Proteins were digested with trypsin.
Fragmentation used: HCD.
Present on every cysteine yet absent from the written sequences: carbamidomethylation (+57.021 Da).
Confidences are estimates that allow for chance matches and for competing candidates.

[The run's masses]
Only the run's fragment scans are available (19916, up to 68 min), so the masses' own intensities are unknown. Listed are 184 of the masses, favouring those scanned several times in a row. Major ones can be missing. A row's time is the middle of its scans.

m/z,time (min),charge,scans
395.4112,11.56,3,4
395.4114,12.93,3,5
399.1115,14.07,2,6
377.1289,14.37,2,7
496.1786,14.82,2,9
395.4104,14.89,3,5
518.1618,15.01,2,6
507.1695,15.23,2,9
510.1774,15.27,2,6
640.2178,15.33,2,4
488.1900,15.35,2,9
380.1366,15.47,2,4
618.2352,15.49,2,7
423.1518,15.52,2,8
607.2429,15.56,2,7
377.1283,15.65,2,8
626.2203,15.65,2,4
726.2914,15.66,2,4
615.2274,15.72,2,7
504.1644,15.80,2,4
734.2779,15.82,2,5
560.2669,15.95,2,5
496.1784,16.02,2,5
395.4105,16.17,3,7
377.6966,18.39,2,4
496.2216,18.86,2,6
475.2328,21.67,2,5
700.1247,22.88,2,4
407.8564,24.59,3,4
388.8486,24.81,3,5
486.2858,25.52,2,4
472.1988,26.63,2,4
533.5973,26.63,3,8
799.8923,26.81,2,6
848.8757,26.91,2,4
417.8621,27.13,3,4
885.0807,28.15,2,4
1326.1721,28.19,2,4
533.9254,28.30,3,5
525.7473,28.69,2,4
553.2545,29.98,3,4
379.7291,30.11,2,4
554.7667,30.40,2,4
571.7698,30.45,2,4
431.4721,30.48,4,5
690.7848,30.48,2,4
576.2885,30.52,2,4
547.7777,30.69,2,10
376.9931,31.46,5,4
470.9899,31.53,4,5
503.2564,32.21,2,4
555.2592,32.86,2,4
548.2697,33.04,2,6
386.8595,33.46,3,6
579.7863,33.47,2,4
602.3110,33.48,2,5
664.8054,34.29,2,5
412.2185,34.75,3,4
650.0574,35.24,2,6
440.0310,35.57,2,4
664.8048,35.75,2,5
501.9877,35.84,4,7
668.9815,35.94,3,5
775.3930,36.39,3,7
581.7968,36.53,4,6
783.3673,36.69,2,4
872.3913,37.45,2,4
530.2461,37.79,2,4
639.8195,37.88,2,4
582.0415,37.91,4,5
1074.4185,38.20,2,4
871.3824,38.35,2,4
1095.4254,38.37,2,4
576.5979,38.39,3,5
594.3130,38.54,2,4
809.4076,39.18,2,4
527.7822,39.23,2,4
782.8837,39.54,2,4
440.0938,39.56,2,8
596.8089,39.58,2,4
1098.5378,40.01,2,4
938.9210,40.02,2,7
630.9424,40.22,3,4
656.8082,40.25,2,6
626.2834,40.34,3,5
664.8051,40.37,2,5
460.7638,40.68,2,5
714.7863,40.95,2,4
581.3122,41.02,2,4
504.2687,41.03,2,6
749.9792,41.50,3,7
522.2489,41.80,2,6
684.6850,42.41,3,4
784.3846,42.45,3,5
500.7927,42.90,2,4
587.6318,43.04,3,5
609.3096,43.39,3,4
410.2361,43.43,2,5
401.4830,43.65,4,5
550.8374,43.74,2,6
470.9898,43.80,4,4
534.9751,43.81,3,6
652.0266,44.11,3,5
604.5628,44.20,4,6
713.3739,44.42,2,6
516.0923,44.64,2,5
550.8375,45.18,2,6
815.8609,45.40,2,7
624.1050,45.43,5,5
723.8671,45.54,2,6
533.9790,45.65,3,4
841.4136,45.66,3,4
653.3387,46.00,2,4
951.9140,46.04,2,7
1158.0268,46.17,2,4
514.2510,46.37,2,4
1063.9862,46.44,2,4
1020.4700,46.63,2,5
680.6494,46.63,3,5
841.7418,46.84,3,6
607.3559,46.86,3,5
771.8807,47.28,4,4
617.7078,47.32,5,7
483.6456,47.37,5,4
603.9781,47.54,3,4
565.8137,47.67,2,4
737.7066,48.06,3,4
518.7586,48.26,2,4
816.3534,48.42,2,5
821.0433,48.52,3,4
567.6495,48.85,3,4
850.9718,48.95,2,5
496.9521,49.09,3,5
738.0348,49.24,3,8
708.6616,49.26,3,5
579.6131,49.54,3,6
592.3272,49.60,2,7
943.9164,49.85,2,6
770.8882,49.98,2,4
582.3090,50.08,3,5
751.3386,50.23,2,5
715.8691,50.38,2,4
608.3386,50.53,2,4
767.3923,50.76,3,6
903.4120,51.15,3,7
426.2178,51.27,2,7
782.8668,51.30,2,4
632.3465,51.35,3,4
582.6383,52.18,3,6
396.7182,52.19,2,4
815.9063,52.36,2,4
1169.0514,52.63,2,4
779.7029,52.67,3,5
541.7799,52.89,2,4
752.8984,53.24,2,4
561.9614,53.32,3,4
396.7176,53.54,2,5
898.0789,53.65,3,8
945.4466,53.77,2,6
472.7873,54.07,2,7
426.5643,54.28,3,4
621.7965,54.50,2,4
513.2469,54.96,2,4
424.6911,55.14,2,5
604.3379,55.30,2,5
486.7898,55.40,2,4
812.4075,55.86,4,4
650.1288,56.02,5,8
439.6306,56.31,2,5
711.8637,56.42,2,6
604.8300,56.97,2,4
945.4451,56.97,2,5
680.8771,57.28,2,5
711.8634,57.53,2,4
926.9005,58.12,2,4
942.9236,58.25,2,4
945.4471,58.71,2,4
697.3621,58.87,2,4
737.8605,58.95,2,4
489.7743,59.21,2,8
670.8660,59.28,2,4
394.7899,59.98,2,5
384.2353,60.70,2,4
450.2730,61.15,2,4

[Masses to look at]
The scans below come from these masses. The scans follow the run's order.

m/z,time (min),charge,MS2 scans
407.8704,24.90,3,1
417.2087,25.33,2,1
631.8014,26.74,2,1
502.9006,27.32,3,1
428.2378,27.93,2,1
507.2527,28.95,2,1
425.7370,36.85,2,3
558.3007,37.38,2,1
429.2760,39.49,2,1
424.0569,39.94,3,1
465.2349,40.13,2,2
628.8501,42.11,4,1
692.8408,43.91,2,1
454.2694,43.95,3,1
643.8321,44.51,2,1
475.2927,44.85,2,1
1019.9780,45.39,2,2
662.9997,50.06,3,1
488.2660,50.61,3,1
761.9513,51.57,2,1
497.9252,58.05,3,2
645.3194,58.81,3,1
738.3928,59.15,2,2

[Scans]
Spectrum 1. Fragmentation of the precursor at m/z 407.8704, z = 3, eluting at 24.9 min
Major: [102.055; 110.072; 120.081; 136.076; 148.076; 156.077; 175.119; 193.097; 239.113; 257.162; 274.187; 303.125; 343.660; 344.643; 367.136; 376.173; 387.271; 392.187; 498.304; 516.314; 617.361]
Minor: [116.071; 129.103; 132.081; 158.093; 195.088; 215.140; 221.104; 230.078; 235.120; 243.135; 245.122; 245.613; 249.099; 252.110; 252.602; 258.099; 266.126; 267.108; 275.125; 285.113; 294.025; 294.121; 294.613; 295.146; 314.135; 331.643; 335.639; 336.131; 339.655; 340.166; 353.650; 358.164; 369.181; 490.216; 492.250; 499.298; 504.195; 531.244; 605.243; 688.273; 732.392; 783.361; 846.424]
Peptide candidates:
* THHNDTELVR	confident, 99%
Fragment assignments: immonium E (102.06); immonium H (110.07); y1-NH3 (158.09); y1 (175.12); int EL-CO (215.14); b2-H2O (221.10); int ND (230.08); b2 (239.11); int EL (243.14); b4++ (245.61); int HN (252.11); y2-NH3 (257.16); y2 (274.19); int HH (275.13); b5-H2O++ (294.12); b5-NH3++ (294.61); b5++ (303.13); b6-H2O++ (344.64); b6++ (353.65); b3-H2O (358.16); int HND (367.14); b3 (376.17); y3 (387.27); b4 (490.22); y8++ (492.25); y4-H2O (498.30); int HHND (504.20); y4 (516.31); b5 (605.24); y5 (617.36); b6-H2O (688.27); y6 (732.39); y7 (846.42)

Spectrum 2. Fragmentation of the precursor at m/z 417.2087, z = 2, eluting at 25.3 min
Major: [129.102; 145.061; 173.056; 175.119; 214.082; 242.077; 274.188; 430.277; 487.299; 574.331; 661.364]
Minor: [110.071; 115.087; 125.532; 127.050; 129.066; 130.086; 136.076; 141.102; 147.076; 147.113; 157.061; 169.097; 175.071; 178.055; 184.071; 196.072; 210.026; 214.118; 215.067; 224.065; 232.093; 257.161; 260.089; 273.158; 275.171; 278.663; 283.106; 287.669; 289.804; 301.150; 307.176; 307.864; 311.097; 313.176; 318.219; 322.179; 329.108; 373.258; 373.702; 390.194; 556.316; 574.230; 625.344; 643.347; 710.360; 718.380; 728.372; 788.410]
Peptide candidates:
* DGSSGGVVR	confident, 99%
Fragment assignments: a2 (145.06); int SS-CO (147.08); int SS-H2O (157.06); b2 (173.06); int SS (175.07); y1 (175.12); int GGV (214.12); a3 (232.09); b3-H2O (242.08); y2-NH3 (257.16); b3 (260.09); y2 (274.19); y6-H2O++ (278.66); y6++ (287.67); int SGGV (301.15); y7-H2O++ (322.18); b4-H2O (329.11); y3 (373.26); y4 (430.28); y5 (487.30); y6-H2O (556.32); y6 (574.33); y7-H2O (643.35); y7 (661.36); y8 (718.38)

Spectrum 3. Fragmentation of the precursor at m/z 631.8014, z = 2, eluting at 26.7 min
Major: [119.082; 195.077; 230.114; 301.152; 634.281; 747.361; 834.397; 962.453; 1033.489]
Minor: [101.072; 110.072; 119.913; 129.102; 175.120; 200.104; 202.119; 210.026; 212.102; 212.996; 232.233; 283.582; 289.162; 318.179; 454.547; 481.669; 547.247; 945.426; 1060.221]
Peptide candidates:
* TQAQSLSEENR	confident, 99%
Fragment assignments: immonium Q (101.07); y1 (175.12); int QA (200.10); a2 (202.12); b2-H2O (212.10); b2 (230.11); y2 (289.16); b3 (301.15); y4 (547.25); y5 (634.28); y6 (747.36); y7 (834.40); y8-NH3 (945.43); y8 (962.45); y9 (1033.49)

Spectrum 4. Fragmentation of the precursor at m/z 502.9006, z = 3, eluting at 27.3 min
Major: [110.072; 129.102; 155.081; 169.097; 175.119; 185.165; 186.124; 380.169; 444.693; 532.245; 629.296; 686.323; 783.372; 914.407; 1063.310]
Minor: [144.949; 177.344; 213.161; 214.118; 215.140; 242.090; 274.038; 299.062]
Peptide candidates:
* NVNQHMPGPGGNER	confident, 99%
Fragment assignments: immonium H (110.07); int PG (155.08); y1 (175.12); a2 (186.12); b2 (214.12); int NQH (380.17); y5 (532.25); y6 (629.30); y7 (686.32); y8 (783.37); y9 (914.41)

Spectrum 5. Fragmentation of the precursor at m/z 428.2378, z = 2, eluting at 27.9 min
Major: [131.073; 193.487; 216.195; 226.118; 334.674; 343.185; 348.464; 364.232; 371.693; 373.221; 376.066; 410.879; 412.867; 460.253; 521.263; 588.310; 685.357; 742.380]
Peptide candidates:
* LGPQSPTR	confident, 99%
Fragment assignments: int PQ (226.12); y6-NH3++ (334.67); y6++ (343.19); y7++ (371.69); y3 (373.22); y4 (460.25); y5 (588.31); y6 (685.36); y7 (742.38)

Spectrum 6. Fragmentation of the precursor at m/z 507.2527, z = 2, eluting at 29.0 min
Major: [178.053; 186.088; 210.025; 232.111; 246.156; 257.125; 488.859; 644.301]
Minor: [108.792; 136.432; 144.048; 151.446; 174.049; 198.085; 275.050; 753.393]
Peptide candidates:
* ANAIPADDAR	fairly confident, 90%
Fragment assignments: b2 (186.09); y2 (246.16); b3 (257.13); y6 (644.30)

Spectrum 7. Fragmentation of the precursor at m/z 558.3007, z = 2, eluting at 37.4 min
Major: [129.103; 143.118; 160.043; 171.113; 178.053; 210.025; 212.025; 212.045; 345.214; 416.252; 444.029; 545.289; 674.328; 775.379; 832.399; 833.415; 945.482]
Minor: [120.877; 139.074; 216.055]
Peptide candidates:
* GLLGTEEAPTK	confident, 99%
Fragment assignments: y1-H2O (129.10); a2 (143.12); b2 (171.11); y3 (345.21); y4 (416.25); y5 (545.29); y6 (674.33); y7 (775.38); y8 (832.40); y9 (945.48)

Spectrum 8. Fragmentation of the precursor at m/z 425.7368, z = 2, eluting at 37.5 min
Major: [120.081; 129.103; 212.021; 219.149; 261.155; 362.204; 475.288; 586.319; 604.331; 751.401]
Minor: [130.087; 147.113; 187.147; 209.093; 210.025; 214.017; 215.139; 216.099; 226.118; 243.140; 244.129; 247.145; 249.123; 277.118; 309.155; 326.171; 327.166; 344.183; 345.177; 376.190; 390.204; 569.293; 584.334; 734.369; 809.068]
Peptide candidates:
* VFELTNK	confident, 99%
Fragment assignments: immonium F (120.08); y1-H2O (129.10); y1-NH3 (130.09); y1 (147.11); int LT (215.14); int TN (216.10); a2 (219.15); y2-NH3 (244.13); b2 (247.15); int FE-CO (249.12); y2 (261.16); int FE (277.12); int ELT-H2O (326.17); int ELT (344.18); y3-NH3 (345.18); y3 (362.20); b3 (376.19); int FEL (390.20); y4 (475.29); y5-H2O (586.32); y5 (604.33); y6-NH3 (734.37); y6 (751.40)

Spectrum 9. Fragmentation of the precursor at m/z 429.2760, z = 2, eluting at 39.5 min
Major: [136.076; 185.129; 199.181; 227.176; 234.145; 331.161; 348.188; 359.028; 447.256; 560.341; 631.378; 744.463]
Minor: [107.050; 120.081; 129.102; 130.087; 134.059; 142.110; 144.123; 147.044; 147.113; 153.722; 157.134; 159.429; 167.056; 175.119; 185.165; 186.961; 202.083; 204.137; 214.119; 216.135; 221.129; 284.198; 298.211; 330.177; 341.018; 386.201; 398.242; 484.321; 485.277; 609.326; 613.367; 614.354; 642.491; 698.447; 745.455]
Peptide candidates:
* ILALVNSK	confident, 99%
Fragment assignments: y1-H2O (129.10); y1-NH3 (130.09); y1 (147.11); int LA-CO (157.13); int LA (185.13); a2 (199.18); int NS (202.08); int VN (214.12); y2-H2O (216.14); b2 (227.18); y2 (234.15); int ALV (284.20); b3 (298.21); y3-H2O (330.18); y3-NH3 (331.16); y3 (348.19); int ALVN (398.24); y4 (447.26); y5 (560.34); y6-H2O (613.37); y6-NH3 (614.35); y6 (631.38); y7 (744.46)

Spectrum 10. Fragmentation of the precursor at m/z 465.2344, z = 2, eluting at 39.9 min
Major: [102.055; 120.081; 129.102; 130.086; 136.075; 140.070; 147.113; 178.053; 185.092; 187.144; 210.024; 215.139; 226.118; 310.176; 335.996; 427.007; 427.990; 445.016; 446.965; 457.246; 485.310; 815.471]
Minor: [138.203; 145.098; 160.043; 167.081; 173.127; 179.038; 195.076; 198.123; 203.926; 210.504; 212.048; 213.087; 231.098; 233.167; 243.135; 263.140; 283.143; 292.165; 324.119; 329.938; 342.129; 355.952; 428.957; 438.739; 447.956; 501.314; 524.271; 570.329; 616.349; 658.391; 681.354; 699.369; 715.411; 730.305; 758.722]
Peptide candidates: not identified

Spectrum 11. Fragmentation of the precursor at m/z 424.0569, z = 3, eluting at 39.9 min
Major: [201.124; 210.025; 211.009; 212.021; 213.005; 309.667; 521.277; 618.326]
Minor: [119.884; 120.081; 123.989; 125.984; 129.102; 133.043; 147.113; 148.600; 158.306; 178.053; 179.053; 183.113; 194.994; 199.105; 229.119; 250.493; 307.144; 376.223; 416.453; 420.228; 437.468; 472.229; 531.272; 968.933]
Peptide candidates: unassigned

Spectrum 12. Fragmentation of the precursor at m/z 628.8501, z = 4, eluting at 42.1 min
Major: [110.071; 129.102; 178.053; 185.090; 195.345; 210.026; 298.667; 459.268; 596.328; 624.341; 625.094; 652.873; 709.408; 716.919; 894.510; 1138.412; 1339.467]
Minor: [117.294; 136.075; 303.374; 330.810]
Peptide candidates:
* QTTSNLGHLQKPSVQALIHGLNR	tentative, 60%
* anything else	tentative, 40%
Fragment assignments: immonium H (110.07); int PS (185.09); y5++ (298.67); y4 (459.27); y5 (596.33); precursor-H2O++++ (624.34); y12++ (652.87); y6 (709.41); y13++ (716.92)

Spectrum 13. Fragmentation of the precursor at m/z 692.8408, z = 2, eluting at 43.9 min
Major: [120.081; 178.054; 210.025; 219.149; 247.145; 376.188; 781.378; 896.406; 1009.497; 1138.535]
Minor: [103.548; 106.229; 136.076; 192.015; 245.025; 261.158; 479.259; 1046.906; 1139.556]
Peptide candidates:
* FVELDSSQAFNK	confident, 99%
Fragment assignments: immonium F (120.08); a2 (219.15); b2 (247.15); y2 (261.16); b3 (376.19); y4 (479.26); y7 (781.38); y8 (896.41); y9 (1009.50); y10 (1138.54)

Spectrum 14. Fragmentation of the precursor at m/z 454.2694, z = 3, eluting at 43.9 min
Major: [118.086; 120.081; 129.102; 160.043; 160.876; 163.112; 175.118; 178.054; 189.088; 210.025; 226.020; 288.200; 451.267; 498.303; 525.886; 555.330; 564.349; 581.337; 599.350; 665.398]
Peptide candidates:
* VRLETPTIYLR	confident, 99%
Fragment assignments: y1 (175.12); y2 (288.20); y3 (451.27); b4 (498.30); y4 (564.35); b5-H2O (581.34); b5 (599.35); y5 (665.40)

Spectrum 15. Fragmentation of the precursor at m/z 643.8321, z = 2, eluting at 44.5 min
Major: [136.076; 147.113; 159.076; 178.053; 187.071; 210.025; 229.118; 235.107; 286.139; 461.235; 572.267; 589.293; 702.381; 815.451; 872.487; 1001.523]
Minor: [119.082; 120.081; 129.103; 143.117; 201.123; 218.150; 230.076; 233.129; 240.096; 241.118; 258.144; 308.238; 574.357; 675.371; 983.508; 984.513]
Peptide candidates:
* DAVEGLIQNEAK	confident, 99%
Fragment assignments: y1-H2O (129.10); y1 (147.11); a2 (159.08); b2 (187.07); y2-NH3 (201.12); y2 (218.15); int VE (229.12); a3 (258.14); b3 (286.14); y4 (461.24); y5-NH3 (572.27); y5 (589.29); y6 (702.38); y8 (872.49); y9-H2O (983.51); y9-H2O iso1 (984.51); y9 (1001.52)

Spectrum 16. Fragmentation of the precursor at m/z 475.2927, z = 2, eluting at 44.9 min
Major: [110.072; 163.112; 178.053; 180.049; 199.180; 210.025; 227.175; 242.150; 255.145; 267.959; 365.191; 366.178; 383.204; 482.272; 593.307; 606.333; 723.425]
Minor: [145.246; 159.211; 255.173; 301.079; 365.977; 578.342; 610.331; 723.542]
Peptide candidates:
* LLLQVQHV	tentative, 50%
* LILQVQHV	tentative, 50%
These differ only by I and L, which have the same mass.
Fragment assignments for the first candidate: immonium H (110.07); a2 (199.18); b2 (227.18); int LQ (242.15); y2 (255.15); y3-H2O (365.19); y3-NH3 (366.18); y3 (383.20); y4 (482.27); y5-NH3 (593.31); y5 (610.33)

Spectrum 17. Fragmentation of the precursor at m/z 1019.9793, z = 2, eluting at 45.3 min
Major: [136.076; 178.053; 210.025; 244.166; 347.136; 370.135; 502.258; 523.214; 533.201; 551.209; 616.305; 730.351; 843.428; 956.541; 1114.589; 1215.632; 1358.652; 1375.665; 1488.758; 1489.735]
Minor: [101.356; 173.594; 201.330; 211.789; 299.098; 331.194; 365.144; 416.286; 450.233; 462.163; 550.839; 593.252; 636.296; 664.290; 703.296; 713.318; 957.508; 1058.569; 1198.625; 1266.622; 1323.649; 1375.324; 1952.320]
Peptide candidates:
* ADGGSYICTGTLLNNGNSPK	confident, 99%
Fragment assignments: immonium Y (136.08); y2 (244.17); y3 (331.19); int GGSY (365.14); b5-H2O (370.14); y5 (502.26); a6 (523.21); b6-H2O (533.20); b6 (551.21); y6 (616.31); a7 (636.30); b7 (664.29); y7-NH3 (713.32); y7 (730.35); y8 (843.43); y11 (1114.59); y12-NH3 (1198.63); y12 (1215.63); y13-NH3 (1358.65); y13 (1375.67); y14 (1488.76)

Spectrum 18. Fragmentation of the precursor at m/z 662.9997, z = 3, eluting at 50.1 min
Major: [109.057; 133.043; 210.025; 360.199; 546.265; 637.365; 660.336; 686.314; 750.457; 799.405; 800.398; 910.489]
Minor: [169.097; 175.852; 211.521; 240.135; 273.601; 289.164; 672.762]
Peptide candidates:
* APAAGVLGLCTCLRGEAGGR as its M+1 isotope	leaning, 75%
* anything else	doubtful, 25%
Fragment assignments: immonium C(cam) (133.04); b2 (169.10); b3 (240.14); y3 (289.16); y4 (360.20); y6 (546.27); b8 (637.37); b9 (750.46); b10 (910.49)

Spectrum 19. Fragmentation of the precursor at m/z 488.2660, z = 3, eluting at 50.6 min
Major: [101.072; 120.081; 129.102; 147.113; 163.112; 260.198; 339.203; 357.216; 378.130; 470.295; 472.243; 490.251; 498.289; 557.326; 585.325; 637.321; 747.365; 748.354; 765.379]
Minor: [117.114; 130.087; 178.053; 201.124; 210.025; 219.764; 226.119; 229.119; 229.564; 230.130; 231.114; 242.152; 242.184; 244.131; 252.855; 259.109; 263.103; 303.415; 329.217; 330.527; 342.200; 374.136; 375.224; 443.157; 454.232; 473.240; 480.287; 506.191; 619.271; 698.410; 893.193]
Peptide candidates:
* DKIDIIQFDDIK	confident, 99%
Fragment assignments: immonium Q (101.07); immonium F (120.08); y1-H2O (129.10); y1-NH3 (130.09); y1 (147.11); int ID-CO (201.12); b2-H2O (226.12); int ID (229.12); int IQ (242.15); b2 (244.13); y2 (260.20); int FD (263.10); a3 (329.22); b3-H2O (339.20); b3 (357.22); y3 (375.22); int FDD (378.13); b4-H2O (454.23); int KIDI (470.30); b4 (472.24); y4 (490.25); int QFDD (506.19); b5 (585.33); y5 (637.32); b6 (698.41); y6-H2O (747.37); y6-NH3 (748.35); y6 (765.38)

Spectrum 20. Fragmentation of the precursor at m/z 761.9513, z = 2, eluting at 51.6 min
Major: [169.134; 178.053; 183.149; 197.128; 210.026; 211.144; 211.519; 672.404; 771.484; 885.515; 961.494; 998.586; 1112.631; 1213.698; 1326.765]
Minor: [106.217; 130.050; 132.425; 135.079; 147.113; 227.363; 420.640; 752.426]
Peptide candidates:
* VPITNINVPSLTVR	confident, 99%
Fragment assignments: a2 (169.13); int PI-CO (183.15); b2 (197.13); int PI (211.14); y6 (672.40); b7 (752.43); y7 (771.48); y8 (885.52); y9 (998.59); y10 (1112.63); y11 (1213.70); y12 (1326.77)

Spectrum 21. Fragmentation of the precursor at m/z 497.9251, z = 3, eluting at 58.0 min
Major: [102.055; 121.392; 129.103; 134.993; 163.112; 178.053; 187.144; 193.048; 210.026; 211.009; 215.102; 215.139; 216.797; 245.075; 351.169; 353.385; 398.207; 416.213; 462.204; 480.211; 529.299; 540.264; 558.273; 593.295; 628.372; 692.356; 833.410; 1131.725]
Peptide candidates:
* TLVDELEVIEGM(+15.99)K	confident, 99%
Fragment assignments: immonium E (102.06); y1-H2O (129.10); a2 (187.14); b2 (215.14); y3 (351.17); y4-CH4SO (416.21); y4-H2O (462.20); y4 (480.21); y5-CH4SO (529.30); b5-H2O (540.26); b5 (558.27); y5 (593.30); y6 (692.36)

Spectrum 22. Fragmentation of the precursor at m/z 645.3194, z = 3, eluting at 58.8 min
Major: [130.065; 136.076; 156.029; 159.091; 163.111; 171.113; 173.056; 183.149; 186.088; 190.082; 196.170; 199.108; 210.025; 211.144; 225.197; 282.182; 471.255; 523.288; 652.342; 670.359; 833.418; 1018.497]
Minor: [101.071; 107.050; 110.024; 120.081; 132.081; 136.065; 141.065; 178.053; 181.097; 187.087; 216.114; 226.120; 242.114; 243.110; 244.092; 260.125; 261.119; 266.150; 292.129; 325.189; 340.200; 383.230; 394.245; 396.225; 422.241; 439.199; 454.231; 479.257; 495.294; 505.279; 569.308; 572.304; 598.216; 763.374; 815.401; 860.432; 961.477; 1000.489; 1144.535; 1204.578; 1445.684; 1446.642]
Peptide candidates:
* TPPAGVFYQGWSATPIANG	confident, 99%
Fragment assignments: immonium Q (101.07); immonium F (120.08); immonium Y (136.08); immonium W (159.09); a2 (171.11); y2-NH3 (173.06); b2-H2O (181.10); int PI-CO (183.15); int QG (186.09); y2 (190.08); b2 (199.11); int PI (211.14); int PAG (226.12); int SAT-H2O (242.11); y3-H2O (243.11); y3-NH3 (244.09); int SAT (260.13); y3 (261.12); int PPA (266.15); int PIA (282.18); int YQ (292.13); int PAGV (325.19); int ATPI (383.23); int PIAN (396.23); int PPAGV (422.24); int FYQ (439.20); y5-NH3 (454.23); y5 (471.26); a6 (495.29); b6-H2O (505.28); b6 (523.29); int PPAGVF (569.31); y6 (572.30); b7-H2O (652.34); b7 (670.36); b8-H2O (815.40); b8 (833.42); b9 (961.48); b10-H2O (1000.49); b10 (1018.50); b11 (1204.58); b14-H2O (1445.68)

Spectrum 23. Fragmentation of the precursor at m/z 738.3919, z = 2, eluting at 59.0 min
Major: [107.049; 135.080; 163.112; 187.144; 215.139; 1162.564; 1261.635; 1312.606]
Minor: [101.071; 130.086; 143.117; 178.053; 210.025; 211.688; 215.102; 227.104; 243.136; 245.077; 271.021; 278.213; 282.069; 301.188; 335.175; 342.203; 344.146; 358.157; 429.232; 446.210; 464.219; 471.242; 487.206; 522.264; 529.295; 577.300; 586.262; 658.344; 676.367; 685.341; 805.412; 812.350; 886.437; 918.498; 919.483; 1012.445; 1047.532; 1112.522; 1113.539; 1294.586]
Compared with scan 21, this peptide measures about 15.98 Da lighter. The peaks in common include scan 21's b2. Moved by the same mass: scan 21's y4 to 464.22, y5 to 577.30, y6 to 676.37.
Peptide candidates:
* TLVDELEVIEGMK	fairly confident, 90%
Fragment assignments: y1-NH3 (130.09); a2 (187.14); int VD (215.10); b2 (215.14); int EL (243.14); int DE (245.08); y3 (335.18); int LEV (342.20); int VDE (344.15); b4 (429.23); y4-H2O (446.21); y4 (464.22); int ELEV (471.24); int DELE (487.21); y5 (577.30); y6 (676.37); y7 (805.41); y8 (918.50); y9 (1047.53); y10 (1162.56); y11 (1261.64)

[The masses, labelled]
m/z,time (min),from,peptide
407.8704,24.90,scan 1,THHNDTELVR
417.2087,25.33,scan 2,DGSSGGVVR
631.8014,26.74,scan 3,TQAQSLSEENR
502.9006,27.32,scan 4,NVNQHMPGPGGNER
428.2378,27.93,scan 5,LGPQSPTR
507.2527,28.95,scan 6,ANAIPADDAR
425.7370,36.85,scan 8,VFELTNK
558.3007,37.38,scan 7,GLLGTEEAPTK
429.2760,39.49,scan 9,ILALVNSK
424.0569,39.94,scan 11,unknown
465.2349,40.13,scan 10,unknown
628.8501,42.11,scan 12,QTTSNLGHLQKPSVQALIHGLNR (uncertain)
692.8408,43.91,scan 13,FVELDSSQAFNK
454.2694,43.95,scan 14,VRLETPTIYLR
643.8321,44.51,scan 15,DAVEGLIQNEAK
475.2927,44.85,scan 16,LLLQVQHV (I or L uncertain)
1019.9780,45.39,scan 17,ADGGSYICTGTLLNNGNSPK
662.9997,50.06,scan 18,APAAGVLGLCTCLRGEAGGR as its M+1 isotope (uncertain)
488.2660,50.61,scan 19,DKIDIIQFDDIK
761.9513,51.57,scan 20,VPITNINVPSLTVR
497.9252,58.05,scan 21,TLVDELEVIEGM(+15.99)K
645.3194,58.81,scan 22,TPPAGVFYQGWSATPIANG
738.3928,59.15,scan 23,TLVDELEVIEGMK